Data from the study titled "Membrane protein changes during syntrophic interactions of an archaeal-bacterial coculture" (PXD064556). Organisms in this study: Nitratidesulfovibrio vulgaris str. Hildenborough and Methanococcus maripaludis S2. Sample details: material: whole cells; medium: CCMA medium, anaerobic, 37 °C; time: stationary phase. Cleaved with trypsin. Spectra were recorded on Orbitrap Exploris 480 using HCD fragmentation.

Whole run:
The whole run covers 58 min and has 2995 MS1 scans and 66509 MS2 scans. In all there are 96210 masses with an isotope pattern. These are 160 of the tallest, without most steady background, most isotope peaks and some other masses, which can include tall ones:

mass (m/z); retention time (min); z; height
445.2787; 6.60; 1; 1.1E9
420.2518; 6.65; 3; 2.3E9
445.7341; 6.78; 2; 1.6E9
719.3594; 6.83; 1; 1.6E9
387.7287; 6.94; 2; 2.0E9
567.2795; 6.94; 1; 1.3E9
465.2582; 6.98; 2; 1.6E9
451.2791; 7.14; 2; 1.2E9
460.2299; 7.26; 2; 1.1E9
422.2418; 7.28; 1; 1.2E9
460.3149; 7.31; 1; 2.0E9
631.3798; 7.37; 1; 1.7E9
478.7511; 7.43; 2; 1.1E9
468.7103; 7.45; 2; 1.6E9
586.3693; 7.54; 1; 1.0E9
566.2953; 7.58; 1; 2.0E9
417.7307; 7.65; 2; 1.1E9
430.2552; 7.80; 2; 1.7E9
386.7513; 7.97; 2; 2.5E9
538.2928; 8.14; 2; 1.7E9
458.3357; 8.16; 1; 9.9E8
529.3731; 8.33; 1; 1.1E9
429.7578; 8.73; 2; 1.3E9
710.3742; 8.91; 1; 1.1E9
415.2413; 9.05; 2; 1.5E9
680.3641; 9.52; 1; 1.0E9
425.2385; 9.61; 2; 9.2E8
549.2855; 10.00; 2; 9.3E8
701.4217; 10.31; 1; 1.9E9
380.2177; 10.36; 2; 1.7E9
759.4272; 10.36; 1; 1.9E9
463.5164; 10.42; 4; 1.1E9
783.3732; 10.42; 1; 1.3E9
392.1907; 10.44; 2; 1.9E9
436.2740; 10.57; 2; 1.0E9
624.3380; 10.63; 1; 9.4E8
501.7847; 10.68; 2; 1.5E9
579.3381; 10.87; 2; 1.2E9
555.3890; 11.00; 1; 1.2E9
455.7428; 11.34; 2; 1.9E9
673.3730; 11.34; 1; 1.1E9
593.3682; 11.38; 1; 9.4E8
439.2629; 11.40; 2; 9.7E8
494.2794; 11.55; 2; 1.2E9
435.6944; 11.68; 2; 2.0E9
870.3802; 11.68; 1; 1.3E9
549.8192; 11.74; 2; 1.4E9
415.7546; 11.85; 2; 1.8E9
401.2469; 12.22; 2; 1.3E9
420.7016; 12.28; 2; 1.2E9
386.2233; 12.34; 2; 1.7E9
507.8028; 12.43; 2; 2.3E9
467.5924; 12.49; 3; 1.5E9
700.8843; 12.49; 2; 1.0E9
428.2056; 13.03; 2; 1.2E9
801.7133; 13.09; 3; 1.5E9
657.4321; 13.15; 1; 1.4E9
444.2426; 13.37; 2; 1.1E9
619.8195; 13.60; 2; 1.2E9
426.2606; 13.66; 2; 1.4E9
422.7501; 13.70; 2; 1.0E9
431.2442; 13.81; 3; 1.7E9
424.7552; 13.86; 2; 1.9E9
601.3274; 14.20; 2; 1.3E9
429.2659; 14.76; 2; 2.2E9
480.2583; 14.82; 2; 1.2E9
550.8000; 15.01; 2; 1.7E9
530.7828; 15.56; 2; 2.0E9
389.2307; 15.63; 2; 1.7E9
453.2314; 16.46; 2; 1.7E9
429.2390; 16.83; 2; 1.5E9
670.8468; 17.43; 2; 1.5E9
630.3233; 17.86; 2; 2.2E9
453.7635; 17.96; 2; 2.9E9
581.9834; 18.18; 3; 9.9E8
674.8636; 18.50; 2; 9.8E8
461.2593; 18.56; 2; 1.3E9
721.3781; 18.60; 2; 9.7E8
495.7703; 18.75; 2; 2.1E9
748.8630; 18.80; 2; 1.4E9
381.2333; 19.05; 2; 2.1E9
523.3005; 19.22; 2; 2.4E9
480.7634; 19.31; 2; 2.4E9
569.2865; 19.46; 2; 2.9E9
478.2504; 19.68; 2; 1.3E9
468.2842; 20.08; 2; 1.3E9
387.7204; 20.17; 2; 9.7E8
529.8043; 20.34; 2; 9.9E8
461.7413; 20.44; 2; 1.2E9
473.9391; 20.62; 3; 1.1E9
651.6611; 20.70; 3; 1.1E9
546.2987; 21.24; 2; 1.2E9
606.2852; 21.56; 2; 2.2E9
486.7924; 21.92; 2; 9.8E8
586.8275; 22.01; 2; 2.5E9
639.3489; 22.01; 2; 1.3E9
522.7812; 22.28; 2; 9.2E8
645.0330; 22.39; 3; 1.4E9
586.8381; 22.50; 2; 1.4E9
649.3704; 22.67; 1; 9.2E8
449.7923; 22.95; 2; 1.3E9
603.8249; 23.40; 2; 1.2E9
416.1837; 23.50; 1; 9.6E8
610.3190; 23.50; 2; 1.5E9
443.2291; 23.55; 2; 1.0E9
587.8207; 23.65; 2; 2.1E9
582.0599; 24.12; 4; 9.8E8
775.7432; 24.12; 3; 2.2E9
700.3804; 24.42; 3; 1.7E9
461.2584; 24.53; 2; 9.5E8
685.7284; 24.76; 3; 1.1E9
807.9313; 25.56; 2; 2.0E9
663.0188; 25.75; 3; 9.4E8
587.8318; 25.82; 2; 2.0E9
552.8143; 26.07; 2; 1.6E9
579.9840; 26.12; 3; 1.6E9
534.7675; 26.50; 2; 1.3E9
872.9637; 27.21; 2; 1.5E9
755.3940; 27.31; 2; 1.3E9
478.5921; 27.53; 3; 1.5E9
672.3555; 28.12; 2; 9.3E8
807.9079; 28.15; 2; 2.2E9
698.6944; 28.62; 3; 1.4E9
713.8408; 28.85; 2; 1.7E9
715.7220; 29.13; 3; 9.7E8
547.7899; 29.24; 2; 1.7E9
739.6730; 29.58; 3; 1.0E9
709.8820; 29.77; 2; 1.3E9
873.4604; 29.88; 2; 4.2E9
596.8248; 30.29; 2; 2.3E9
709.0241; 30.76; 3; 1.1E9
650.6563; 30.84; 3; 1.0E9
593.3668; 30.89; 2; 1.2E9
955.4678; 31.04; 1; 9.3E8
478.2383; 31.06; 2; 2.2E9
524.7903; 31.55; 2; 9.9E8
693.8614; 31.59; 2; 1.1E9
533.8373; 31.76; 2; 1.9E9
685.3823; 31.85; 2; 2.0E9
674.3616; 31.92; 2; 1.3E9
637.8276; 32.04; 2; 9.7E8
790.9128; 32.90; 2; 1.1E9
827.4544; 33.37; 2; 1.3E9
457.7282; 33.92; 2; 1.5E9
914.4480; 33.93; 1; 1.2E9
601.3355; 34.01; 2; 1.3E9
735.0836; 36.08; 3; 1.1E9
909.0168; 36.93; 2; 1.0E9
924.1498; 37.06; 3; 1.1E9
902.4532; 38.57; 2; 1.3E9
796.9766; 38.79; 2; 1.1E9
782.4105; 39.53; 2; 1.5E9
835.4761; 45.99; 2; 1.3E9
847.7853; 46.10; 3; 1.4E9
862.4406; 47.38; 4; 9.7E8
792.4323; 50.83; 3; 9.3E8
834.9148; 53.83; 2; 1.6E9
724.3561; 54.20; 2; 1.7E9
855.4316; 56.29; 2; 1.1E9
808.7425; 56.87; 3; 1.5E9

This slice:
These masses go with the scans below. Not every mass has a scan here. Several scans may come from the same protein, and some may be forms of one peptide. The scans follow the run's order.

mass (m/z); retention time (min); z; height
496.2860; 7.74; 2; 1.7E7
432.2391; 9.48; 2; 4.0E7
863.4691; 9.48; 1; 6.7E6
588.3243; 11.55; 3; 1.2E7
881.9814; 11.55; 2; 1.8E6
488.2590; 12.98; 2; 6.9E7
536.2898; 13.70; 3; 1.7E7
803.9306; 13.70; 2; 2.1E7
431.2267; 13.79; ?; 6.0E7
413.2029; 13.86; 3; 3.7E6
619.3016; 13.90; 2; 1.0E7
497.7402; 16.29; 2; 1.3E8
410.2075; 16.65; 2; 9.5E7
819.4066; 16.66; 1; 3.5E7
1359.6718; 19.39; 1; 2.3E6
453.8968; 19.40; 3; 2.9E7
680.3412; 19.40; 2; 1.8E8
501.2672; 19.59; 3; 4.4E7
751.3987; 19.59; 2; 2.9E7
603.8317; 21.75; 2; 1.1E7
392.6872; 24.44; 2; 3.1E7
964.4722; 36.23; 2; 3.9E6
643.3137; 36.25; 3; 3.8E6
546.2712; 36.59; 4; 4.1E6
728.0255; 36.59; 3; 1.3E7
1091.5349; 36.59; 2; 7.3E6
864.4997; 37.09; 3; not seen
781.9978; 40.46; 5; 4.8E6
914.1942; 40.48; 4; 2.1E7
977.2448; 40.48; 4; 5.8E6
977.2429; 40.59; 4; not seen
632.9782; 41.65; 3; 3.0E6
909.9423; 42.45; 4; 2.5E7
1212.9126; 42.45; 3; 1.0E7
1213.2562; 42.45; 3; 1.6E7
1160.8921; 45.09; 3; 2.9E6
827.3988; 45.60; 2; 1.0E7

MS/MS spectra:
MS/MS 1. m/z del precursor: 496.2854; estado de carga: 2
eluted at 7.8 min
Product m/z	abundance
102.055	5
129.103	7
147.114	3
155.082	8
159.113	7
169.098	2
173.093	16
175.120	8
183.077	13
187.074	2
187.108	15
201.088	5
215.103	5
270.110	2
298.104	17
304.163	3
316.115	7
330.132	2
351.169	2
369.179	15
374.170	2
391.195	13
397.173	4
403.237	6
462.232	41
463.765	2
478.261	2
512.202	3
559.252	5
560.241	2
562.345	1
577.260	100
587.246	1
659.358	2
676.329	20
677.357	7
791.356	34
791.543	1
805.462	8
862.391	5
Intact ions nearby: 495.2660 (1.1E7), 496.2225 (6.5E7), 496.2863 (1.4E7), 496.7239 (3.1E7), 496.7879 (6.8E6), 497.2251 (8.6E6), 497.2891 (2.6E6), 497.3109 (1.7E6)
Best candidate: SVKDMVGKK 90%
Peak annotations: 129.103 -> y1-18, 147.114 -> y1, 159.113 -> a2, 169.098 -> b2-18, 187.108 -> b2, 403.237 -> y7(2+), 562.345 -> y5, 659.358 -> y6-18, 805.462 -> y7
Probably co-isolated: EADVDASER, charge 2, m/z 496.22; its peaks: 175.120 -> y1, 201.088 -> b2, 304.163 -> y2, 316.115 -> b3, 391.195 -> y3, 462.232 -> y4, 577.260 -> y5, 676.329 -> y6, 791.356 -> y7, 862.391 -> y8

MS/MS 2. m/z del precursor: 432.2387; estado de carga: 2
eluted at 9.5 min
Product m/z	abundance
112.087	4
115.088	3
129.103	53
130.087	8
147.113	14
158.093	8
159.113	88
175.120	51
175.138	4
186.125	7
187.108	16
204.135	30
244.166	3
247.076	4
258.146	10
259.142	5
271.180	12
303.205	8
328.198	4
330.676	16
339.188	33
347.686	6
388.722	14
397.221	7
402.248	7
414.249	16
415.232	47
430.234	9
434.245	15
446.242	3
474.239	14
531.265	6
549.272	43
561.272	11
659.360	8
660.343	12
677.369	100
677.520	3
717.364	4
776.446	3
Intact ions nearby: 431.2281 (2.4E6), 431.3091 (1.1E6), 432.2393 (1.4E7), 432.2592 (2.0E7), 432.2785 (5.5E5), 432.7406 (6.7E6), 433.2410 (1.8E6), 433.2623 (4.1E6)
Against scan 1, this peptide measures about 128.09 Da lighter. Shared peaks include scan 1's b2 and y1. Shifted by that mass, divided by the ion's charge: scan 1's y5 to 434.245 (y4 here), y7 to 677.369 (y6 here), y7(2+) to 339.188 (y6(2+) here).
Best candidate: SVKDMVGK 99%
Peak annotations: 129.103 -> y1-18, 130.087 -> y1-17, 147.113 -> y1, 159.113 -> a2, 186.125 -> y2-18, 187.108 -> b2, 204.135 -> y2, 247.076 -> internal-DM, 303.205 -> y3, 330.676 -> b6(2+), 339.188 -> y6(2+), 388.722 -> y7(2+), 430.234 -> b4, 434.245 -> y4, 474.239 -> internal-VKDM, 531.265 -> y5-18, 549.272 -> y5, 561.272 -> b5, 659.360 -> y6-18, 660.343 -> b6, 677.369 -> y6, 717.364 -> b7, 776.446 -> y7

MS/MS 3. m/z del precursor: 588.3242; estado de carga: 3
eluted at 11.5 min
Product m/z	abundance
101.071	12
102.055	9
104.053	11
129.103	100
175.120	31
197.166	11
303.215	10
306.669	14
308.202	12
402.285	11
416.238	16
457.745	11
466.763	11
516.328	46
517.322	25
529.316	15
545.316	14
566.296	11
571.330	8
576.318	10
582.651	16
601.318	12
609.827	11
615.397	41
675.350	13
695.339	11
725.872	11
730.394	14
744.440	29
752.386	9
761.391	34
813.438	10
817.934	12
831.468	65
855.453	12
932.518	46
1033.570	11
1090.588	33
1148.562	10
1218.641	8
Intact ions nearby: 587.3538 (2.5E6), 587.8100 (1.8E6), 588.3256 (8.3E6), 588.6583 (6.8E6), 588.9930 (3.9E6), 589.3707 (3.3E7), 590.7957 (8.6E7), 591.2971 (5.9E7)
Best candidate: KIATMQGTTSEVNVKR 99%
Peak annotations: 101.071 -> immonium Q, 102.055 -> immonium E, 104.053 -> immonium M, 175.120 -> y1, 303.215 -> y2, 308.202 -> y5(2+), 402.285 -> y3, 416.238 -> y7(2+), 457.745 -> b9-18(2+), 466.763 -> y8(2+), 516.328 -> y4, 517.322 -> a5, 545.316 -> b5, 582.651 -> precursor-17(3+), 601.318 -> y11-17(2+), 609.827 -> y11(2+), 615.397 -> y5, 675.350 -> y12(2+), 725.872 -> y13(2+), 730.394 -> b7, 744.440 -> y6, 752.386 -> y14-18(2+), 761.391 -> y14(2+), 813.438 -> b8-18, 817.934 -> y15(2+), 831.468 -> y7, 932.518 -> y8, 1033.570 -> y9, 1090.588 -> y10, 1148.562 -> b11, 1218.641 -> y11

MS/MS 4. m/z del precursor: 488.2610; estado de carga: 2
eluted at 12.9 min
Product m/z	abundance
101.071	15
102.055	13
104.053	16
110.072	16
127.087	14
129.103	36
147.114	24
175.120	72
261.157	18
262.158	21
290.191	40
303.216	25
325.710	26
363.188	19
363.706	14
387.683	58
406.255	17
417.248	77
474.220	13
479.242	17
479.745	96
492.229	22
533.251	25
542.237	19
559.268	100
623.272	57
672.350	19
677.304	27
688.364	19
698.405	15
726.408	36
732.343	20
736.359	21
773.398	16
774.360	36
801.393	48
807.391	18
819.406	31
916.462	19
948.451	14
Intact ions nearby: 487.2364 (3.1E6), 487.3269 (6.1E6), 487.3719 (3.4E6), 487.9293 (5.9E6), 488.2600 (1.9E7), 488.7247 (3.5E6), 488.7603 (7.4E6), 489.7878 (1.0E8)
Best candidate: RMGVDIER 85%
Peak annotations: 102.055 -> immonium E, 104.053 -> immonium M, 175.120 -> y1, 417.248 -> y3, 479.745 -> precursor-17(2+), 542.237 -> b5-17, 559.268 -> b5, 672.350 -> b6, 688.364 -> y6, 773.398 -> a7, 801.393 -> b7, 819.406 -> y7

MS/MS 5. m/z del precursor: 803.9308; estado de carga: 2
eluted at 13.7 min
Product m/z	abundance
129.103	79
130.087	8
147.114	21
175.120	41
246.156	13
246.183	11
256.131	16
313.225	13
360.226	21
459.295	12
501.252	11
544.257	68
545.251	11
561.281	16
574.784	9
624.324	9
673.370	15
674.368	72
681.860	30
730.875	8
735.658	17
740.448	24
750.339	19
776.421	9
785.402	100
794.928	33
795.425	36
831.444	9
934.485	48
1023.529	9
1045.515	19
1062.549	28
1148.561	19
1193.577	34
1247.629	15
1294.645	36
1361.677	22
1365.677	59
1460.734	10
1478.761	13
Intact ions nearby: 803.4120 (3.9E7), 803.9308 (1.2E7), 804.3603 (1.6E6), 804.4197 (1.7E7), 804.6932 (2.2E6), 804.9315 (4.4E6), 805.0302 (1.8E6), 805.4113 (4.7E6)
Against scan 3, the neutral mass is about 156.10 Da lighter. Recurring here: scan 3's b11. Moved by the same mass: scan 3's y2 to 147.114 (y1 here), y3 to 246.183 (y2 here), y4 to 360.226 (y3 here), y5 to 459.295 (y4 here), y8 to 776.421 (y7 here).
Best candidate: KIATMQGTTSEVNVK 99%
Peak annotations: 129.103 -> y1-18, 130.087 -> y1-17, 147.114 -> y1, 246.183 -> y2, 313.225 -> b3, 360.226 -> y3, 459.295 -> y4, 501.252 -> b10-18(2+), 574.784 -> b11(2+), 624.324 -> b12(2+), 673.370 -> b6, 730.875 -> b14(2+), 776.421 -> y7, 794.928 -> precursor-18(2+), 795.425 -> precursor-17(2+), 831.444 -> b8, 934.485 -> y9, 1045.515 -> y10-17, 1062.549 -> y10, 1148.561 -> b11, 1193.577 -> y11, 1247.629 -> b12, 1294.645 -> y12, 1361.677 -> b13, 1365.677 -> y13, 1460.734 -> b14, 1478.761 -> y14

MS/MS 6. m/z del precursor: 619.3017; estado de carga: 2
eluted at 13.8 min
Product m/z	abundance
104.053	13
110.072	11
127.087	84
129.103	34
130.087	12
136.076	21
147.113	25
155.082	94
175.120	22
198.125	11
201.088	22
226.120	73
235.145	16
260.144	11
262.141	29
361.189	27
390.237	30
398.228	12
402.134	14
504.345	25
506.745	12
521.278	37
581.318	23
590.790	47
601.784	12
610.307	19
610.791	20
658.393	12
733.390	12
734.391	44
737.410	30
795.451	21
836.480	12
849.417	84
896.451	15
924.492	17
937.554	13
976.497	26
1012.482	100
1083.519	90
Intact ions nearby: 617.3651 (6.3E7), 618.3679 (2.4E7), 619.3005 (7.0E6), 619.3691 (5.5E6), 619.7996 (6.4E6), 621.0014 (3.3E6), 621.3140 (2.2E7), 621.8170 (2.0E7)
Best candidate: GPAYDNVMKDK 99%
Peak annotations: 104.053 -> immonium M, 127.087 -> a2, 129.103 -> y1-18, 130.087 -> y1-17, 136.076 -> immonium Y, 147.113 -> y1, 155.082 -> b2, 198.125 -> a3, 226.120 -> b3, 260.144 -> internal-MK, 262.141 -> y2, 390.237 -> y3, 506.745 -> y8(2+), 521.278 -> y4, 590.790 -> y10(2+), 610.791 -> precursor-17(2+), 734.391 -> y6, 849.417 -> y7, 1012.482 -> y8, 1083.519 -> y9

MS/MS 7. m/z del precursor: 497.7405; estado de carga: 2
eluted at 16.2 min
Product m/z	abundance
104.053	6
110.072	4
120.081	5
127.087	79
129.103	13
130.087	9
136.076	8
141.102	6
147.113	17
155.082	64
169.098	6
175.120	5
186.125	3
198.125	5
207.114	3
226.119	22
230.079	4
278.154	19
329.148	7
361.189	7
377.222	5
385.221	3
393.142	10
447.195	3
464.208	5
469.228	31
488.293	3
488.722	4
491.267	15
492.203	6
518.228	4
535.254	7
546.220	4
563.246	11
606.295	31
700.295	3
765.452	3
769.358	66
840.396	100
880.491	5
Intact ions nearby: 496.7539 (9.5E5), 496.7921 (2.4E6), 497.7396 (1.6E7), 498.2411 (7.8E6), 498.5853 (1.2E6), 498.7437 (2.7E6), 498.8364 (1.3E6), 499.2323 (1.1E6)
Relative to scan 6, the neutral mass is about 243.12 Da lighter. Recurring here: scan 6's b2, b3 and y1. Shifted by that mass: scan 6's y4 to 278.154 (y2 here), y6 to 491.267 (y4 here), y7 to 606.295 (y5 here), y8 to 769.358 (y6 here), y9 to 840.396 (y7 here).
Best candidate: GPAYDNVMK 99%
Peak annotations: 104.053 -> immonium M, 127.087 -> a2, 129.103 -> y1-18, 130.087 -> y1-17, 136.076 -> immonium Y, 141.102 -> internal-PA-28, 147.113 -> y1, 155.082 -> b2, 169.098 -> internal-PA, 198.125 -> a3, 226.119 -> b3, 230.079 -> internal-DN, 278.154 -> y2, 329.148 -> internal-DNV, 377.222 -> y3, 393.142 -> internal-YDN, 469.228 -> y8(2+), 491.267 -> y4, 606.295 -> y5, 700.295 -> b7-17, 769.358 -> y6, 840.396 -> y7

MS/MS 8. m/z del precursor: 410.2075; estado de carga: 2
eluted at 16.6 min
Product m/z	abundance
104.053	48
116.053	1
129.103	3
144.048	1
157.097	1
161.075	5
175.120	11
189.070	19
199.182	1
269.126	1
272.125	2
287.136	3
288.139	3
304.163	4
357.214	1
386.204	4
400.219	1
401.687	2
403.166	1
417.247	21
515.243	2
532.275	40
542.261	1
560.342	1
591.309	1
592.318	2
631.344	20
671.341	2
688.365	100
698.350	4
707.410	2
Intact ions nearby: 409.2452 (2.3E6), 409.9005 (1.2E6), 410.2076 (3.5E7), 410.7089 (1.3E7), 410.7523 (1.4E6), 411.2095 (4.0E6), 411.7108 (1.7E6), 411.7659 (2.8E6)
Relative to scan 4, the neutral mass is about 156.11 Da lighter. Shared peaks include that scan's y1, y3 and y6. Shifted by that mass: that scan's b5 to 403.166 (b4 here).
Best candidate: MGVDIER 99%
Peak annotations: 104.053 -> immonium M, 129.103 -> internal-GV-28, 157.097 -> internal-GV, 161.075 -> a2, 175.120 -> y1, 189.070 -> b2, 272.125 -> internal-GVD, 287.136 -> y2-17, 288.139 -> b3, 304.163 -> y2, 400.219 -> y3-17, 403.166 -> b4, 417.247 -> y3, 515.243 -> y4-17, 532.275 -> y4, 631.344 -> y5, 671.341 -> y6-17, 688.365 -> y6

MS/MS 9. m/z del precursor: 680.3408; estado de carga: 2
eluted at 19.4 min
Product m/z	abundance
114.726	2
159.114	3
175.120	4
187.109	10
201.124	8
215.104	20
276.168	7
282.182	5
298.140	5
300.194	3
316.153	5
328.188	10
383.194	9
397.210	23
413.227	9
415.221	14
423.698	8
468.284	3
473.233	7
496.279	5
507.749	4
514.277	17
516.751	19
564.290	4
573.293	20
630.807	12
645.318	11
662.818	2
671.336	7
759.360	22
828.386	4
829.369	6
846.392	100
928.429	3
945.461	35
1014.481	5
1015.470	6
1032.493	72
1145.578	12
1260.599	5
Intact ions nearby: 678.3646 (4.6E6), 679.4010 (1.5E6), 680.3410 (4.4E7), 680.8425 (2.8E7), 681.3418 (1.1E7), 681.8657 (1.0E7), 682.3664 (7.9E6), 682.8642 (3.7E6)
Best candidate: VDISVSNMTHTR 99%
Peak annotations: 175.120 -> y1, 187.109 -> a2, 201.124 -> internal-IS, 215.104 -> b2, 276.168 -> y2, 298.140 -> internal-DIS-18, 300.194 -> a3, 316.153 -> internal-DIS, 328.188 -> b3, 397.210 -> b4-18, 413.227 -> y3, 415.221 -> b4, 423.698 -> y7(2+), 473.233 -> y8(2+), 496.279 -> b5-18, 507.749 -> y9-18(2+), 514.277 -> y4, 516.751 -> y9(2+), 564.290 -> y10-18(2+), 573.293 -> y10(2+), 630.807 -> y11(2+), 645.318 -> y5, 671.336 -> precursor-18(2+), 759.360 -> y6, 928.429 -> y8-17, 945.461 -> y8, 1014.481 -> y9-18, 1015.470 -> y9-17, 1032.493 -> y9, 1145.578 -> y10, 1260.599 -> y11

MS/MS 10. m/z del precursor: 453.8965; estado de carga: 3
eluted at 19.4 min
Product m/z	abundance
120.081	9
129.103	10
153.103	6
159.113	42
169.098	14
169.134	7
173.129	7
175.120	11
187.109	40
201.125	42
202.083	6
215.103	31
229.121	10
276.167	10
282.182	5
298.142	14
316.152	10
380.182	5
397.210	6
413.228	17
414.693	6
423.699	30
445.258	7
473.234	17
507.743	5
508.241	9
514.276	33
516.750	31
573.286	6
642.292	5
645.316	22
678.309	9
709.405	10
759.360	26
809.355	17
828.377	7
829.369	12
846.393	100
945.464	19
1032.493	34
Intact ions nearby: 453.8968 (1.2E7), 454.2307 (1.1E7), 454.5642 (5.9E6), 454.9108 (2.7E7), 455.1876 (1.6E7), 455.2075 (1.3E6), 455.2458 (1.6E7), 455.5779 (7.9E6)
Same neutral mass as scan 9, in a different charge state and at about the same time. Recurring here: scan 9's y4, y5, y6, y7(2+), y8, y8(2+), y9 and y9(2+).
Best candidate: VDISVSNMTHTR 99%
Peak annotations: 173.129 -> internal-IS-28, 175.120 -> y1, 187.109 -> a2, 201.125 -> internal-IS, 202.083 -> internal-SN, 215.103 -> b2, 229.121 -> internal-DI, 276.167 -> y2, 298.142 -> internal-DIS-18, 316.152 -> internal-DIS, 380.182 -> y6(2+), 397.210 -> b4-18, 413.228 -> y3, 414.693 -> y7-18(2+), 423.699 -> y7(2+), 473.234 -> y8(2+), 507.743 -> y9-18(2+), 508.241 -> y9-17(2+), 514.276 -> y4, 516.750 -> y9(2+), 645.316 -> y5, 759.360 -> y6, 945.464 -> y8, 1032.493 -> y9

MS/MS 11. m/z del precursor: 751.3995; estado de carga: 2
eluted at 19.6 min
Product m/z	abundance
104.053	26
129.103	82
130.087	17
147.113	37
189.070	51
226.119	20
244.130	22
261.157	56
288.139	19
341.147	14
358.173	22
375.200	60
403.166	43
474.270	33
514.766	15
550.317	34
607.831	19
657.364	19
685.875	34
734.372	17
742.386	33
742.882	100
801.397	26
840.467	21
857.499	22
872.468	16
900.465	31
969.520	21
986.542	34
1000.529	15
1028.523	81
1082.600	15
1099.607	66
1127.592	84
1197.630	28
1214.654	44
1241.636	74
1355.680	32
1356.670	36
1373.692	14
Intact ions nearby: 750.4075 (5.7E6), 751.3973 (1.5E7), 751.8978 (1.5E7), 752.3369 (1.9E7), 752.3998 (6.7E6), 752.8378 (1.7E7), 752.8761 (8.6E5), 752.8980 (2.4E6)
Compared with scan 8, this peptide measures about 682.38 Da heavier. Shared peaks include that scan's b2, b3 and b4. Moved by the same mass: that scan's y1 to 857.499 (y7 here), y2 to 986.542 (y8 here), y4 to 1214.654 (y10 here).
Best candidate: MGVDIERVQVNNK 99%
Peak annotations: 104.053 -> immonium M, 129.103 -> y1-18, 130.087 -> y1-17, 147.113 -> y1, 189.070 -> b2, 244.130 -> y2-17, 261.157 -> y2, 288.139 -> b3, 358.173 -> y3-17, 375.200 -> y3, 403.166 -> b4, 474.270 -> y4, 514.766 -> b9(2+), 550.317 -> y9(2+), 607.831 -> y10(2+), 657.364 -> y11(2+), 685.875 -> y12(2+), 742.386 -> precursor-18(2+), 742.882 -> precursor-17(2+), 801.397 -> b7, 840.467 -> y7-17, 857.499 -> y7, 872.468 -> a8, 900.465 -> b8, 969.520 -> y8-17, 986.542 -> y8, 1000.529 -> a9, 1028.523 -> b9, 1082.600 -> y9-17, 1127.592 -> b10, 1197.630 -> y10-17, 1214.654 -> y10, 1241.636 -> b11, 1355.680 -> b12

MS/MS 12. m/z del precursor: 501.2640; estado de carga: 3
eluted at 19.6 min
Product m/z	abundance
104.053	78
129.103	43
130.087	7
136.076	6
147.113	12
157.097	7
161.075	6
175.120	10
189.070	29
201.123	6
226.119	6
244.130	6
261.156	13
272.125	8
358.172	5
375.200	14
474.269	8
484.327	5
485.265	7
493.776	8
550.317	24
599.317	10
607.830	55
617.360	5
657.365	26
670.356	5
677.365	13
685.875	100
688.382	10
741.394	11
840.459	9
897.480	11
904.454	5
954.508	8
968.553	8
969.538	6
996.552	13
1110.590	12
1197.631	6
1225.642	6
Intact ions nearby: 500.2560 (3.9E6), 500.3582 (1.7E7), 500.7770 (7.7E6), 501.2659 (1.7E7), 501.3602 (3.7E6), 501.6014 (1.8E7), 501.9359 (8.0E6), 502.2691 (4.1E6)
Same neutral mass as scan 11, at another charge and at about the same time. Recurring here: that scan's y1, y2, y3, y4, y9(2+), y10(2+), y11(2+) and y12(2+).
Best candidate: MGVDIERVQVNNK 90%
Peak annotations: 104.053 -> immonium M, 129.103 -> y1-18, 130.087 -> y1-17, 147.113 -> y1, 157.097 -> internal-GV, 161.075 -> a2, 189.070 -> b2, 244.130 -> y2-17, 261.156 -> y2, 272.125 -> internal-GVD, 358.172 -> y3-17, 375.200 -> y3, 474.269 -> y4, 485.265 -> y8-17(2+), 493.776 -> y8(2+), 550.317 -> y9(2+), 599.317 -> y10-17(2+), 607.830 -> y10(2+), 657.365 -> y11(2+), 677.365 -> y12-17(2+), 685.875 -> y12(2+), 1197.631 -> y10-17

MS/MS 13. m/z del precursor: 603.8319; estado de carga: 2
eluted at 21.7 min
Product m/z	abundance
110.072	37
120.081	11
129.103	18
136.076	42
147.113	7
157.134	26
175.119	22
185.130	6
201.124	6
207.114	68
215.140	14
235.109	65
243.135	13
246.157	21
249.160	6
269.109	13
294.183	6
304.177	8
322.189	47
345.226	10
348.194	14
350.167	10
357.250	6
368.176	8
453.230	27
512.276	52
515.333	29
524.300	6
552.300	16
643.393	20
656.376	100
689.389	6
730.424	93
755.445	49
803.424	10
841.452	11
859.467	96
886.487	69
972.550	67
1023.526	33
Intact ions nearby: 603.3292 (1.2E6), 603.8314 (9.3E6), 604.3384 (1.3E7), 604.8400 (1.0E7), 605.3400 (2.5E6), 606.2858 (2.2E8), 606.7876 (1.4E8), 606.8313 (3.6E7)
Best candidate: AYLESQGLVAR 99%
Peak annotations: 136.076 -> immonium Y, 175.119 -> y1, 207.114 -> a2, 215.140 -> internal-LE-28, 235.109 -> b2, 243.135 -> internal-LE, 246.157 -> y2, 345.226 -> y3, 348.194 -> b3, 515.333 -> y5, 643.393 -> y6, 730.424 -> y7, 841.452 -> y8-18, 859.467 -> y8, 972.550 -> y9
Probably co-isolated: ALHMVPLAEAR, charge 2, m/z 604.34; its peaks: 185.130 -> b2, 322.189 -> b3, 453.230 -> b4, 552.300 -> b5, 656.376 -> y6, 755.445 -> y7, 886.487 -> y8

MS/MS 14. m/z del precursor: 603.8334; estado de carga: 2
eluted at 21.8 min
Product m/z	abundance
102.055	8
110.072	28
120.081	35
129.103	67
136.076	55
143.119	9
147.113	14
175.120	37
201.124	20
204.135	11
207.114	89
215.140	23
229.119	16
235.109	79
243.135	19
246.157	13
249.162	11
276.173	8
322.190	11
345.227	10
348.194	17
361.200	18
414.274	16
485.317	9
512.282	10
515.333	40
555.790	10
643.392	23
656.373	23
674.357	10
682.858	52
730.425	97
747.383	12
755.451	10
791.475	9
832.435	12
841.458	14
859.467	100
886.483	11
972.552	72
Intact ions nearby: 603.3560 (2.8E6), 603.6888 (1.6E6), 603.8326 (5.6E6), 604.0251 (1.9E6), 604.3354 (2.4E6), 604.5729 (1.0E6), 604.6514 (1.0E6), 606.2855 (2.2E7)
The same precursor as scan 13 and at about the same time. The peaks in common include scan 13's y1, y2, y3, y5, y6, y7, y8 and y9.
Best candidate: AYLESQGLVAR 99%
Peak annotations: 102.055 -> immonium E, 136.076 -> immonium Y, 175.120 -> y1, 207.114 -> a2, 215.140 -> internal-LE-28, 235.109 -> b2, 243.135 -> internal-LE, 246.157 -> y2, 345.227 -> y3, 348.194 -> b3, 515.333 -> y5, 643.392 -> y6, 730.425 -> y7, 841.458 -> y8-18, 859.467 -> y8, 972.552 -> y9

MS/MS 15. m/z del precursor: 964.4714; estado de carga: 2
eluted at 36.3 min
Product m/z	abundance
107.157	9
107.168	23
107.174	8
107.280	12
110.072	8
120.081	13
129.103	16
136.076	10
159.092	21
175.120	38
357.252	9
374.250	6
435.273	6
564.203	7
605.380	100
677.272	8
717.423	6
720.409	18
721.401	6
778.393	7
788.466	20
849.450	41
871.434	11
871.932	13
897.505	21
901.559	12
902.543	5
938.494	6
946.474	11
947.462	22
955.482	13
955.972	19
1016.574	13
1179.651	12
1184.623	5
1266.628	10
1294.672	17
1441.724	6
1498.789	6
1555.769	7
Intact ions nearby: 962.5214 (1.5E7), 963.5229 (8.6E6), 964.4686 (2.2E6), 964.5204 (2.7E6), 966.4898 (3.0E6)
Best candidate: GEWGGFDYDIATEIAKR 99%
Peak annotations: 120.081 -> immonium F, 136.076 -> immonium Y, 159.092 -> immonium W, 175.120 -> y1, 374.250 -> y3, 717.423 -> y6, 778.393 -> y14(2+), 788.466 -> y7, 871.434 -> y15(2+), 871.932 -> y15(2+)+i, 901.559 -> y8, 1016.574 -> y9, 1179.651 -> y10, 1294.672 -> y11, 1441.724 -> y12, 1555.769 -> y14

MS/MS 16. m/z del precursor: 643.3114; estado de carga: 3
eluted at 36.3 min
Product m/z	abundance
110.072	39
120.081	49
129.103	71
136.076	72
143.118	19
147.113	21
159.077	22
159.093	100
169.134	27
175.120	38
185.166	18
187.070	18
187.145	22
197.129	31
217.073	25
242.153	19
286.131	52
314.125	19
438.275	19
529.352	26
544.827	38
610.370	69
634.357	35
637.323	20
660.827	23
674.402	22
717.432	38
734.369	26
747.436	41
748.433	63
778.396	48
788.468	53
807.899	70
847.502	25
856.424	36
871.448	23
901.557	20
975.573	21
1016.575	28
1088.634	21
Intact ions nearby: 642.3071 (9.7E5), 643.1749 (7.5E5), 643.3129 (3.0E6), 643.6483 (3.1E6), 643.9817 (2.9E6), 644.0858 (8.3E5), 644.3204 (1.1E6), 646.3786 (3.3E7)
The same neutral mass as scan 15, at another charge and at about the same time. Recurring here: that scan's y1, y6, y7, y8, y9, y14(2+) and y15(2+).
Best candidate: GEWGGFDYDIATEIAKR 90%
Peak annotations: 120.081 -> immonium F, 136.076 -> immonium Y, 159.077 -> a2, 159.093 -> immonium W, 175.120 -> y1, 187.070 -> b2, 637.323 -> precursor-18(3+), 717.432 -> y6, 778.396 -> y14(2+), 788.468 -> y7, 871.448 -> y15(2+), 901.557 -> y8, 1016.575 -> y9

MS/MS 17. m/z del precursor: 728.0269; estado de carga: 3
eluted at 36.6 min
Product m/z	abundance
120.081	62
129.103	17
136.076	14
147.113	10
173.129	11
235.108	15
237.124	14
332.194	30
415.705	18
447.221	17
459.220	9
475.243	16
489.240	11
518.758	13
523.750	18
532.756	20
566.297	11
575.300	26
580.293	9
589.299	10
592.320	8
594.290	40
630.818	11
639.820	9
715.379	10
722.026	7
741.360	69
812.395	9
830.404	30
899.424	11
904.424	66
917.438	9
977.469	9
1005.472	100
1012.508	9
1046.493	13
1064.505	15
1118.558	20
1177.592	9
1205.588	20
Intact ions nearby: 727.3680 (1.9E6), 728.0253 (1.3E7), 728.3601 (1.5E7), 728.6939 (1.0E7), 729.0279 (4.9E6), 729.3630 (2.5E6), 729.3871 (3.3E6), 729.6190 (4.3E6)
Best candidate: ERDKSVDFSITYFFDGQK 99%
Peak annotations: 120.081 -> immonium F, 129.103 -> y1-18, 136.076 -> immonium Y, 147.113 -> y1, 235.108 -> internal-FS, 332.194 -> y3, 415.705 -> b7(2+), 447.221 -> y4, 489.240 -> b8(2+), 523.750 -> b9-18(2+), 532.756 -> b9(2+), 580.293 -> b10-18(2+), 589.299 -> b10(2+), 594.290 -> y5, 630.818 -> b11-18(2+), 639.820 -> b11(2+), 715.379 -> b6, 722.026 -> precursor-18(3+), 741.360 -> y6, 812.395 -> b7-18, 830.404 -> b7, 904.424 -> y7, 977.469 -> b8, 1005.472 -> y8, 1046.493 -> b9-18, 1064.505 -> b9, 1118.558 -> y9, 1177.592 -> b10, 1205.588 -> y10

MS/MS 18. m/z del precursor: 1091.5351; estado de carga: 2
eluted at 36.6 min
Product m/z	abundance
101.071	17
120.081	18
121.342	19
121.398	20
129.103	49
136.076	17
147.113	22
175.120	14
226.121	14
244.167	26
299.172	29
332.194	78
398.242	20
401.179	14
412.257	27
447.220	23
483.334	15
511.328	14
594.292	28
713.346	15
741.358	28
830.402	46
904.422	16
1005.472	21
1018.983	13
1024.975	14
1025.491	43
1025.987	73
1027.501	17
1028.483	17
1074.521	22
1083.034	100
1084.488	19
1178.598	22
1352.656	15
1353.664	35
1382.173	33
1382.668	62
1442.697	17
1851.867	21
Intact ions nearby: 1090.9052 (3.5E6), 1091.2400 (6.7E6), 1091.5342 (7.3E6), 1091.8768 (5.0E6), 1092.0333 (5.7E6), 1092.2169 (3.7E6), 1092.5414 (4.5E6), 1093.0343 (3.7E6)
The same neutral mass as scan 17, in a different charge state and at about the same time. The peaks in common include scan 17's b7, y1, y3, y4, y5, y6, y7 and y8.
Best candidate: ERDKSVDFSITYFFDGQK 99%
Peak annotations: 101.071 -> immonium Q, 120.081 -> immonium F, 129.103 -> y1-18, 136.076 -> immonium Y, 147.113 -> y1, 332.194 -> y3, 401.179 -> b3, 447.220 -> y4, 594.292 -> y5, 741.358 -> y6, 830.402 -> b7, 904.422 -> y7, 1005.472 -> y8, 1352.656 -> y11

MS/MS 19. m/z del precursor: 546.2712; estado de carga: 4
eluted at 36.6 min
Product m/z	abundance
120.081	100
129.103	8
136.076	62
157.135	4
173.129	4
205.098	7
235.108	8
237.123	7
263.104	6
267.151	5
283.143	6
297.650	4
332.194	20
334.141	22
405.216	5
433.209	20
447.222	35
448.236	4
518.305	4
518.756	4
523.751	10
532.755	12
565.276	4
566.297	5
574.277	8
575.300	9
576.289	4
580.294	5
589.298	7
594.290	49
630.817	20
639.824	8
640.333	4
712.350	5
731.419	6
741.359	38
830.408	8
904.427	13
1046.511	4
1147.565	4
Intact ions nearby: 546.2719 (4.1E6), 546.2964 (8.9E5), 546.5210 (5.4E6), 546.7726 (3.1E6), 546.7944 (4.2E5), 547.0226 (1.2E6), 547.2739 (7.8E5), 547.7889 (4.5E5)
The same neutral mass as scan 18, at another charge and at about the same time. The peaks in common include scan 18's b7, y3, y4, y5, y6 and y7.
Best candidate: ERDKSVDFSITYFFDGQK 90%
Peak annotations: 120.081 -> immonium F, 129.103 -> y1-18, 136.076 -> immonium Y, 235.108 -> internal-FS, 263.104 -> internal-DF, 297.650 -> y5(2+), 332.194 -> y3, 447.222 -> y4, 523.751 -> b9-18(2+), 532.755 -> b9(2+), 580.294 -> b10-18(2+), 589.298 -> b10(2+), 594.290 -> y5, 630.817 -> b11-18(2+), 639.824 -> b11(2+), 712.350 -> b12-18(2+), 741.359 -> y6, 830.408 -> b7, 904.427 -> y7

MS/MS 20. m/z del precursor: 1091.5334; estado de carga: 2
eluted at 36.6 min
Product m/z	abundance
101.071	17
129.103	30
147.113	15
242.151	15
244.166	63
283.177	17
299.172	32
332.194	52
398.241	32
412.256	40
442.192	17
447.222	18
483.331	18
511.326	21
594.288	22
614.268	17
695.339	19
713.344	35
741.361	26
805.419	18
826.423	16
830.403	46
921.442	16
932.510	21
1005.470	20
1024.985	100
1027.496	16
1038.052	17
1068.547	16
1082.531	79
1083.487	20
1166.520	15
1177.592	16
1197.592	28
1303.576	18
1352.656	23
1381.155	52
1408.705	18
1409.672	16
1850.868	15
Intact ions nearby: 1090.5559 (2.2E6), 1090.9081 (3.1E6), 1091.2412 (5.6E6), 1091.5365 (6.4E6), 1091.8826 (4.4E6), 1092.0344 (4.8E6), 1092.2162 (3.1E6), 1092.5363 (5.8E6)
The same precursor as scan 18 and at about the same time. The peaks in common include that scan's b7, y1, y3, y4, y5, y6, y8 and y11.
Best candidate: ERDKSVDFSITYFFDGQK 90%
Peak annotations: 101.071 -> immonium Q, 129.103 -> y1-18, 147.113 -> y1, 332.194 -> y3, 447.222 -> y4, 594.288 -> y5, 741.361 -> y6, 830.403 -> b7, 1005.470 -> y8, 1082.531 -> precursor-18(2+), 1177.592 -> b10, 1352.656 -> y11, 1850.868 -> b15
Probably co-isolated: GQYGHAVIEIEPNPGKGYEFVNSITGGVIPK, charge 3, m/z 1090.90; its peaks: 244.166 -> y2, 614.268 -> b6, 713.344 -> b7, 826.423 -> b8, 1068.547 -> b10, 1197.592 -> b11

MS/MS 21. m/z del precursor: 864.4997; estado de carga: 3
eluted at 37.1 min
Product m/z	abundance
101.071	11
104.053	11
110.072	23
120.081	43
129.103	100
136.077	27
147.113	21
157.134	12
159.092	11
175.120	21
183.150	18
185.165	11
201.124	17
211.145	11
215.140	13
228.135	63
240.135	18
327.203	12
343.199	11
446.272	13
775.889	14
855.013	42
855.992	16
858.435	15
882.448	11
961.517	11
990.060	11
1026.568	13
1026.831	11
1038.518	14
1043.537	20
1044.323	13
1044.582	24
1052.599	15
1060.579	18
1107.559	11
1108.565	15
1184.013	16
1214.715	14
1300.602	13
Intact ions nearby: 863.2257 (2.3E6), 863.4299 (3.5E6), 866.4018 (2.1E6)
Best candidate: none found

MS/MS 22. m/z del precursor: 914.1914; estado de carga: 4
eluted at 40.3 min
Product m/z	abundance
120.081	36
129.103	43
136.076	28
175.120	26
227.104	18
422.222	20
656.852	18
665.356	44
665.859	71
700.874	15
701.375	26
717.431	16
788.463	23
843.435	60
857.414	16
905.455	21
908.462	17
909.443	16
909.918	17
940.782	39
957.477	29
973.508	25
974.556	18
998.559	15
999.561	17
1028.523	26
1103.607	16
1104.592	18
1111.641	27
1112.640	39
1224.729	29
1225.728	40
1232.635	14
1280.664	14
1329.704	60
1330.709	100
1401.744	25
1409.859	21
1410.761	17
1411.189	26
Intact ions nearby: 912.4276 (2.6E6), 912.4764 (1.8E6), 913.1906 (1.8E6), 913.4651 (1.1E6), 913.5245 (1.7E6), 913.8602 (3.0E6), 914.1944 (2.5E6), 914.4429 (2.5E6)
Best candidate: VGLMTDSIP(ox)GGFYNEKGEWGGFDYDIATEIAKR picked at isotope +1 25% or VGLM(ox)TDSIPGGFYNEKGEWGGFDYDIATEIAKR picked at isotope +1 20% or VGLM(ox)TDSIPGGFYN(deam)EKGEWGGFDYDIATEIAKR 10%
Peak annotations for the leading candidate: 120.081 -> immonium F, 129.103 -> a2, 136.076 -> immonium Y, 175.120 -> y1, 717.431 -> y6, 788.463 -> y7, 909.443 -> precursor-18(4+), 998.559 -> y9-18, 999.561 -> y9-17, 1028.523 -> y18(2+)

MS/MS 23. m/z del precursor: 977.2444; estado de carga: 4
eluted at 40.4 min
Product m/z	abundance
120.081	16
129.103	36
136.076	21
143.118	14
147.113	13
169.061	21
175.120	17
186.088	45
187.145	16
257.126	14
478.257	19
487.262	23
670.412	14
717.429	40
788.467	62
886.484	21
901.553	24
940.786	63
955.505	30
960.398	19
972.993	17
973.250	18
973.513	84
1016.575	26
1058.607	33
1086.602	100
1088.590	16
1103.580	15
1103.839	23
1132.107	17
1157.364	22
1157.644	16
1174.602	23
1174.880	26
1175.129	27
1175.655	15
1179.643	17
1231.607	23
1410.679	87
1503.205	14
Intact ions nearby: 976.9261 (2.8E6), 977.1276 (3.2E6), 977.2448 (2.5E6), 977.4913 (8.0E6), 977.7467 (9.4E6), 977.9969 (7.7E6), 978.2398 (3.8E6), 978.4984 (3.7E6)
Relative to scan 15, the neutral mass is about 1978.02 Da heavier. Recurring here: that scan's y1, y6, y7, y8, y9 and y10.
Best candidate: IRVGLMTDSIPGGFYNEKGEWGGFDYDIATEIAKR 90%
Peak annotations: 120.081 -> immonium F, 136.076 -> immonium Y, 175.120 -> y1, 478.257 -> b9-18(2+), 487.262 -> b9(2+), 670.412 -> b6, 717.429 -> y6, 788.467 -> y7, 886.484 -> b8, 901.553 -> y8, 940.786 -> y25(3+), 955.505 -> b9-18, 972.993 -> precursor-17(4+), 973.250 -> precursor-17(4+)+i, 973.513 -> b9, 1016.575 -> y9, 1058.607 -> a10, 1086.602 -> b10, 1179.643 -> y10, 1231.607 -> y21(2+), 1410.679 -> y25(2+), 1503.205 -> b27(2+)

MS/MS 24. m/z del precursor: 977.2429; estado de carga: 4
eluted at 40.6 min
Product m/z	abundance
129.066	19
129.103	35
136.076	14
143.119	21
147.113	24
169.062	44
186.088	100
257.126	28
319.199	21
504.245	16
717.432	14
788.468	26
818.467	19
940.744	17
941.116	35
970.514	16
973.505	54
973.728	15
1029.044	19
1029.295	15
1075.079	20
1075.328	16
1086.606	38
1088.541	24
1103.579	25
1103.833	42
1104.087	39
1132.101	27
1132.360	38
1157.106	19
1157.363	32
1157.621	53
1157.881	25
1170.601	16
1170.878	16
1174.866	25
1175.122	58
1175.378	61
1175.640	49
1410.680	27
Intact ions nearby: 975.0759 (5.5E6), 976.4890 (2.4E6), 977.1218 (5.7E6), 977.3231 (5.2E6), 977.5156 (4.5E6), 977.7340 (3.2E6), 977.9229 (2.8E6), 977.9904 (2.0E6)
The same precursor as scan 23 and at about the same time. Recurring here: scan 23's b10, y6, y7 and y25(2+).
Best candidate: IRVGLMTDSIPGGFYNEKGEWGGFDYDIATEIAKR 60%
Peak annotations: 136.076 -> immonium Y, 717.432 -> y6, 788.468 -> y7, 1086.606 -> b10, 1410.680 -> y25(2+)

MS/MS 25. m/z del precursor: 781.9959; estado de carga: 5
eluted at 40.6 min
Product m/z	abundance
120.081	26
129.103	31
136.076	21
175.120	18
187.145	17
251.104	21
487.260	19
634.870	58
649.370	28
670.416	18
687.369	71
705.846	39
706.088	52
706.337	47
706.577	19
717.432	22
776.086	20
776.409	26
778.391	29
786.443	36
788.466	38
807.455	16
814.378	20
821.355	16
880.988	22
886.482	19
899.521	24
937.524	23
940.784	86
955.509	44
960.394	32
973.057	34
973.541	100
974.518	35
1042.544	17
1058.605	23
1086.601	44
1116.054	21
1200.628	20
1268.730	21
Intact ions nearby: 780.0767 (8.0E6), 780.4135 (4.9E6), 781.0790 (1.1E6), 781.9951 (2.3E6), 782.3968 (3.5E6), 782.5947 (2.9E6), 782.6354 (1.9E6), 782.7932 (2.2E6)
Same neutral mass as scan 23, at another charge and at about the same time. The peaks in common include that scan's b6, b8, b9(2+), b10, y1, y6, y7 and y25(3+).
Best candidate: IRVGLMTDSIPGGFYNEKGEWGGFDYDIATEIAKR 60%
Peak annotations: 120.081 -> immonium F, 136.076 -> immonium Y, 175.120 -> y1, 487.260 -> b9(2+), 670.416 -> b6, 717.432 -> y6, 778.391 -> y14(2+), 788.466 -> y7, 886.482 -> b8, 940.784 -> y25(3+), 955.509 -> b9-18, 1058.605 -> a10, 1086.601 -> b10
Probably co-isolated: SYIDWIVPNTDLK, charge 2, m/z 782.41; its peaks: 251.104 -> b2, 687.369 -> y6, 786.443 -> y7, 899.521 -> y8, 1200.628 -> y10

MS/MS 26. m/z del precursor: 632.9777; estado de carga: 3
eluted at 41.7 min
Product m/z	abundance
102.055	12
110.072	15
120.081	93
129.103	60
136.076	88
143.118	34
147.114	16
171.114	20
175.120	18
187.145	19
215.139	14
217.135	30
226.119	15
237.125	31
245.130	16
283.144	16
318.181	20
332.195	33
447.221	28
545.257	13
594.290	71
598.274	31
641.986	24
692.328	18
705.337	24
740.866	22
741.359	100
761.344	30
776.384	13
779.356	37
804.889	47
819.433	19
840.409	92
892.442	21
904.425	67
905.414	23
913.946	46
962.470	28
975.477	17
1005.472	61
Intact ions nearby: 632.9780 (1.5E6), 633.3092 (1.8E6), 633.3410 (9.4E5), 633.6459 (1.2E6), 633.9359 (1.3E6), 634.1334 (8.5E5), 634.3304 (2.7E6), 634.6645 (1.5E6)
Against scan 20, this peptide measures about 285.14 Da lighter. The peaks in common include that scan's y1, y3, y4, y5, y6 and y8. Shifted by that mass: scan 20's b7 to 545.257 (b5 here), b10 to 892.442 (b8 here).
Best candidate: DKSVDFSITYFFDGQK 99%
Peak annotations: 120.081 -> immonium F, 129.103 -> y1-18, 136.076 -> immonium Y, 147.114 -> y1, 187.145 -> internal-IT-28, 215.139 -> internal-IT, 226.119 -> b2-18, 332.195 -> y3, 447.221 -> y4, 545.257 -> b5, 594.290 -> y5, 692.328 -> b6, 741.359 -> y6, 761.344 -> b7-18, 779.356 -> b7, 892.442 -> b8, 904.425 -> y7, 975.477 -> b9-18, 1005.472 -> y8

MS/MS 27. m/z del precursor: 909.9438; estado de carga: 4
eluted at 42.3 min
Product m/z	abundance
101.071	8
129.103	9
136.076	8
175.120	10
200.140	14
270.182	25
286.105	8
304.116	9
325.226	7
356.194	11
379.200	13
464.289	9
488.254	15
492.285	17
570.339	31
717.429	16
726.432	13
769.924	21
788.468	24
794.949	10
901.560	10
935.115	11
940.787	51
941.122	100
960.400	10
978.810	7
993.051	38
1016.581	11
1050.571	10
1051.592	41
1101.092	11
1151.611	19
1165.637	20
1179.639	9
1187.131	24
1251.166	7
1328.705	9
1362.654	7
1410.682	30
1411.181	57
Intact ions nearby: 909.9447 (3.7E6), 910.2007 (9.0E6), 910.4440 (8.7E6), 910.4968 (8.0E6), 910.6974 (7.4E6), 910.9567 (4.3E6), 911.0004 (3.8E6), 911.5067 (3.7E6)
Relative to scan 23, the neutral mass is about 269.20 Da lighter. The peaks in common include scan 23's y1, y6, y7, y8, y9, y10, y25(2+) and y25(3+).
Best candidate: VGLMTDSIPGGFYNEKGEWGGFDYDIATEIAKR 90%
Peak annotations: 129.103 -> a2, 136.076 -> immonium Y, 175.120 -> y1, 270.182 -> b3, 286.105 -> internal-TDS-18, 304.116 -> internal-TDS, 717.429 -> y6, 788.468 -> y7, 901.560 -> y8, 940.787 -> y25(3+), 941.122 -> y25(3+)+i, 1016.581 -> y9, 1179.639 -> y10, 1410.682 -> y25(2+), 1411.181 -> y25(2+)+i

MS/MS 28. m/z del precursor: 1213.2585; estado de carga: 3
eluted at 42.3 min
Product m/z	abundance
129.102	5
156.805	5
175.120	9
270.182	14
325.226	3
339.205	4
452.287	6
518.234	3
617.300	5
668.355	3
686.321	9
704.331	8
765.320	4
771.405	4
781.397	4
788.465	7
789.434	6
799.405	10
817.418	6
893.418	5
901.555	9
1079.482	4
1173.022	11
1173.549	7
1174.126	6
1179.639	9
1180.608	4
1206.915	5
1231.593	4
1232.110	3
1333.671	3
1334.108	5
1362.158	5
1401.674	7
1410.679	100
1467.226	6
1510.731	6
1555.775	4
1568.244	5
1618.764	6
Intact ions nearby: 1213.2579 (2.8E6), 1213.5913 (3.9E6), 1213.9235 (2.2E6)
Best candidate: VGLMTDSIPGGFYNEKGEWGGFDYDIATEIAKR picked at isotope +1 90%
Peak annotations: 129.102 -> a2, 175.120 -> y1, 270.182 -> b3, 617.300 -> b6, 686.321 -> b7-18, 704.331 -> b7, 788.465 -> y7, 799.405 -> b8-18, 817.418 -> b8, 901.555 -> y8, 1179.639 -> y10, 1206.915 -> precursor-18(3+), 1231.593 -> y21(2+), 1362.158 -> y24(2+), 1401.674 -> y25-18(2+), 1410.679 -> y25(2+), 1467.226 -> y26(2+), 1510.731 -> y27(2+), 1555.775 -> y14, 1568.244 -> y28(2+), 1618.764 -> y29(2+)

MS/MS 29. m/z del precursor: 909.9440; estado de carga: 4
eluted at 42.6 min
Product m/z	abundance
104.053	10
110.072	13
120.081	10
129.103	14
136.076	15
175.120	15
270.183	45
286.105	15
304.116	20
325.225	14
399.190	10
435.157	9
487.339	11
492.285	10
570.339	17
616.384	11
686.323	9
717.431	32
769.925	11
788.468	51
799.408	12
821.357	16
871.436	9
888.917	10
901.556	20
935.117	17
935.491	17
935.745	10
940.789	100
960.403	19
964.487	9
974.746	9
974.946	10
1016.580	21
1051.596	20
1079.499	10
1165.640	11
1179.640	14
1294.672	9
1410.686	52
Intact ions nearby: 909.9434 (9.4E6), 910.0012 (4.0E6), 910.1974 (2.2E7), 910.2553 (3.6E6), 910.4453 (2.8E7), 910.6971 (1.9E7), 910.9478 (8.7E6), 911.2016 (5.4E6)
The same precursor as scan 27 and at about the same time. The peaks in common include scan 27's y1, y6, y7, y8, y9, y10, y25(2+) and y25(3+).
Best candidate: VGLMTDSIPGGFYNEKGEWGGFDYDIATEIAKR 90%
Peak annotations: 104.053 -> immonium M, 120.081 -> immonium F, 129.103 -> a2, 136.076 -> immonium Y, 175.120 -> y1, 270.183 -> b3, 286.105 -> internal-TDS-18, 304.116 -> internal-TDS, 435.157 -> internal-MTDS, 487.339 -> y4, 616.384 -> y5, 686.323 -> b7-18, 717.431 -> y6, 788.468 -> y7, 799.408 -> b8-18, 871.436 -> y15(2+), 901.556 -> y8, 940.789 -> y25(3+), 1016.580 -> y9, 1179.640 -> y10, 1294.672 -> y11, 1410.686 -> y25(2+)

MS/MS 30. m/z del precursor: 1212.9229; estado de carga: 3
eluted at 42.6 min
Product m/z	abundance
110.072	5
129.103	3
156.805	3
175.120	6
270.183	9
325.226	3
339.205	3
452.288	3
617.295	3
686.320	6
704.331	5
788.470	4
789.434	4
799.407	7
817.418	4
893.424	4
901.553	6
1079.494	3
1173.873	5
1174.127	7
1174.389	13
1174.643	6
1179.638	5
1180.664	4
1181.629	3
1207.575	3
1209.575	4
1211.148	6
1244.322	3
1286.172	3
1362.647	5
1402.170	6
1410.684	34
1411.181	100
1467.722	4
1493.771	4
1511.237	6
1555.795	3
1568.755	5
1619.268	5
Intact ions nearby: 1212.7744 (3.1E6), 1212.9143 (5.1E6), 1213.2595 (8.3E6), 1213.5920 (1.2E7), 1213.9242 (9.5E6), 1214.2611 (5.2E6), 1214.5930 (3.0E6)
The same neutral mass as scan 29, in a different charge state and at about the same time. The peaks in common include that scan's b3, y1, y7, y8, y10 and y25(2+).
Best candidate: VGLMTDSIPGGFYNEKGEWGGFDYDIATEIAKR 90%
Peak annotations: 129.103 -> a2, 175.120 -> y1, 270.183 -> b3, 617.295 -> b6, 686.320 -> b7-18, 704.331 -> b7, 788.470 -> y7, 799.407 -> b8-18, 817.418 -> b8, 901.553 -> y8, 1179.638 -> y10, 1402.170 -> y25-17(2+), 1410.684 -> y25(2+), 1411.181 -> y25(2+)+i, 1555.795 -> y14

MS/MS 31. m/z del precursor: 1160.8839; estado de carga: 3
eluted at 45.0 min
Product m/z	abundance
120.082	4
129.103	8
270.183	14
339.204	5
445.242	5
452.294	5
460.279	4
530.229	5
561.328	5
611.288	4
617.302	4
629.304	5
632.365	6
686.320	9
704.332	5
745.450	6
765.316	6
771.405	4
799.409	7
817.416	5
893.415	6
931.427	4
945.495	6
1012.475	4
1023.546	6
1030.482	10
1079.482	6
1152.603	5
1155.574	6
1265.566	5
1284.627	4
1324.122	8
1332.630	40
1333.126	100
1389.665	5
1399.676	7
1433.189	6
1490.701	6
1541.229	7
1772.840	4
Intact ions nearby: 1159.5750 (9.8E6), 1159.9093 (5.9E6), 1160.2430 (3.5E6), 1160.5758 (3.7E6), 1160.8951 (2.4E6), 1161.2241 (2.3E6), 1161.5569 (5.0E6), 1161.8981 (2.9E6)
Relative to scan 27, this peptide measures about 156.12 Da lighter. The peaks in common include that scan's b3. Shifted by that mass, divided by the ion's charge: scan 27's y7 to 632.365 (y6 here), y8 to 745.450 (y7 here), y25(2+) to 1332.630 (y24(2+) here).
Best candidate: VGLMTDSIPGGFYNEKGEWGGFDYDIATEIAK 90%
Peak annotations: 120.082 -> immonium F, 129.103 -> a2, 270.183 -> b3, 460.279 -> y4, 561.328 -> y5, 617.302 -> b6, 632.365 -> y6, 686.320 -> b7-18, 704.332 -> b7, 745.450 -> y7, 799.409 -> b8-18, 817.416 -> b8, 1023.546 -> y9, 1332.630 -> y24(2+), 1333.126 -> y24(2+)+i, 1399.676 -> y13

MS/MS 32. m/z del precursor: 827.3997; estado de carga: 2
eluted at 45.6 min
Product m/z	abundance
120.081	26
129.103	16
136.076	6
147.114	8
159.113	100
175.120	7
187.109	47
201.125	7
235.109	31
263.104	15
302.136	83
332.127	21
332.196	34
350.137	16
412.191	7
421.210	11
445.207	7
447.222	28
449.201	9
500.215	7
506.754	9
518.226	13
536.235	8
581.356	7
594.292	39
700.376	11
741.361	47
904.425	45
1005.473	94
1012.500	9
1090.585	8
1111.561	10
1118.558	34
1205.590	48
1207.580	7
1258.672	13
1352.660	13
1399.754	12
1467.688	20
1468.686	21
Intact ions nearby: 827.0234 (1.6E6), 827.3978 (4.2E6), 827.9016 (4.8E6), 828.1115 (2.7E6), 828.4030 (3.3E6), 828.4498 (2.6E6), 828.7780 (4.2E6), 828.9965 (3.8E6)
Relative to scan 26, this peptide measures about 243.13 Da lighter. Shared peaks include that scan's y1, y3, y4, y5, y6, y7 and y8. Moved by the same mass: that scan's b5 to 302.136 (b3 here), b6 to 449.201 (b4 here), b7 to 536.235 (b5 here).
Best candidate: SVDFSITYFFDGQK 99%
Peak annotations: 120.081 -> immonium F, 129.103 -> y1-18, 136.076 -> immonium Y, 147.114 -> y1, 159.113 -> a2, 187.109 -> b2, 201.125 -> internal-SI, 235.109 -> internal-FS, 263.104 -> internal-DF, 302.136 -> b3, 332.127 -> internal-DFS-18, 332.196 -> y3, 350.137 -> internal-DFS, 412.191 -> internal-TYF, 421.210 -> a4, 447.222 -> y4, 449.201 -> b4, 518.226 -> b5-18, 536.235 -> b5, 594.292 -> y5, 741.361 -> y6, 904.425 -> y7, 1005.473 -> y8, 1118.558 -> y9, 1205.590 -> y10, 1207.580 -> b10, 1352.660 -> y11, 1467.688 -> y12, 1468.686 -> y12+i

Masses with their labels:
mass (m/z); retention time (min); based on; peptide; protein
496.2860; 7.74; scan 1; SVKDMVGKK; Amino acid ABC transporter, amino acid-binding protein (Q72E27)
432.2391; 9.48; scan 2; SVKDMVGK; Amino acid ABC transporter, amino acid-binding protein (Q72E27)
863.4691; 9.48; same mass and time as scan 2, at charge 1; SVKDMVGK; Amino acid ABC transporter, amino acid-binding protein (Q72E27)
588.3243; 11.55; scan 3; KIATMQGTTSEVNVKR; Amino acid ABC transporter, amino acid-binding protein (Q72E27)
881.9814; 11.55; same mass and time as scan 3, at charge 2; KIATMQGTTSEVNVKR; Amino acid ABC transporter, amino acid-binding protein (Q72E27)
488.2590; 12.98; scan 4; RMGVDIER; Amino acid ABC transporter, amino acid-binding protein (Q72E27)
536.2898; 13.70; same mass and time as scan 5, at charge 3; KIATMQGTTSEVNVK; Amino acid ABC transporter, amino acid-binding protein (Q72E27)
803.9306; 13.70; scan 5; KIATMQGTTSEVNVK; Amino acid ABC transporter, amino acid-binding protein (Q72E27)
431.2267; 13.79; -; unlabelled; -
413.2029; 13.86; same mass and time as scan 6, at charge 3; GPAYDNVMKDK; Amino acid ABC transporter, amino acid-binding protein (Q72E27)
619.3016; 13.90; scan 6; GPAYDNVMKDK; Amino acid ABC transporter, amino acid-binding protein (Q72E27)
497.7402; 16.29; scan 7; GPAYDNVMK; Amino acid ABC transporter, amino acid-binding protein (Q72E27)
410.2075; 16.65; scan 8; MGVDIER; Amino acid ABC transporter, amino acid-binding protein (Q72E27)
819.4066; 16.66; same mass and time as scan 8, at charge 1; MGVDIER; Amino acid ABC transporter, amino acid-binding protein (Q72E27)
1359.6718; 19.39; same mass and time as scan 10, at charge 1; VDISVSNMTHTR; Amino acid ABC transporter, amino acid-binding protein (Q72E27)
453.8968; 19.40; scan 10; VDISVSNMTHTR; Amino acid ABC transporter, amino acid-binding protein (Q72E27)
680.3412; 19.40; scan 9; VDISVSNMTHTR; Amino acid ABC transporter, amino acid-binding protein (Q72E27)
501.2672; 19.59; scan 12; MGVDIERVQVNNK; Amino acid ABC transporter, amino acid-binding protein (Q72E27)
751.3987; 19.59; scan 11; MGVDIERVQVNNK; Amino acid ABC transporter, amino acid-binding protein (Q72E27)
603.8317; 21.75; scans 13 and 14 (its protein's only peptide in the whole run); AYLESQGLVAR; Conserved domain protein (Q72DC7) (rests on one peptide)
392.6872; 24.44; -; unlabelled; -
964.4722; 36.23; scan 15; GEWGGFDYDIATEIAKR; Amino acid ABC transporter, amino acid-binding protein (Q72E27)
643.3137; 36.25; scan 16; GEWGGFDYDIATEIAKR; Amino acid ABC transporter, amino acid-binding protein (Q72E27)
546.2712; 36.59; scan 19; ERDKSVDFSITYFFDGQK; Amino acid ABC transporter, amino acid-binding protein (Q72E27)
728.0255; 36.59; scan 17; ERDKSVDFSITYFFDGQK; Amino acid ABC transporter, amino acid-binding protein (Q72E27)
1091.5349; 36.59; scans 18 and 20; ERDKSVDFSITYFFDGQK; Amino acid ABC transporter, amino acid-binding protein (Q72E27)
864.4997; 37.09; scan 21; unlabelled; -
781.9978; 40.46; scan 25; IRVGLMTDSIPGGFYNEKGEWGGFDYDIATEIAKR (uncertain); Amino acid ABC transporter, amino acid-binding protein (Q72E27), if the peptide is right
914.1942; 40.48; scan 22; VGLMTDSIP(ox)GGFYNEKGEWGGFDYDIATEIAKR picked at isotope +1 (only a guess); Amino acid ABC transporter, amino acid-binding protein (Q72E27), if the peptide is right
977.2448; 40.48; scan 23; IRVGLMTDSIPGGFYNEKGEWGGFDYDIATEIAKR; Amino acid ABC transporter, amino acid-binding protein (Q72E27)
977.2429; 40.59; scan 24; IRVGLMTDSIPGGFYNEKGEWGGFDYDIATEIAKR (uncertain); Amino acid ABC transporter, amino acid-binding protein (Q72E27), if the peptide is right
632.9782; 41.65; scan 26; DKSVDFSITYFFDGQK; Amino acid ABC transporter, amino acid-binding protein (Q72E27)
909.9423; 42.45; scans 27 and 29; VGLMTDSIPGGFYNEKGEWGGFDYDIATEIAKR; Amino acid ABC transporter, amino acid-binding protein (Q72E27)
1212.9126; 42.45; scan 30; VGLMTDSIPGGFYNEKGEWGGFDYDIATEIAKR; Amino acid ABC transporter, amino acid-binding protein (Q72E27)
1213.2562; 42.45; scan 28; VGLMTDSIPGGFYNEKGEWGGFDYDIATEIAKR picked at isotope +1; Amino acid ABC transporter, amino acid-binding protein (Q72E27)
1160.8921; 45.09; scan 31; VGLMTDSIPGGFYNEKGEWGGFDYDIATEIAK; Amino acid ABC transporter, amino acid-binding protein (Q72E27)
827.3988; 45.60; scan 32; SVDFSITYFFDGQK; Amino acid ABC transporter, amino acid-binding protein (Q72E27)

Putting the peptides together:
- Scans 1, 2, 3, 4, 5, 6, 7, 8, 9, 10, 11, 12, 15, 16, 17, 18, 19, 20, 23, 26, 27, 28, 29, 30, 31 and 32: 17 peptides of Amino acid ABC transporter, amino acid-binding protein (DVU_0752, Q72E27, Nitratidesulfovibrio vulgaris). These scans cover residues 24-34, 36-83, 94-123 and 133-156 of its 275 residues. Scans 22, 24 and 25 may belong here too.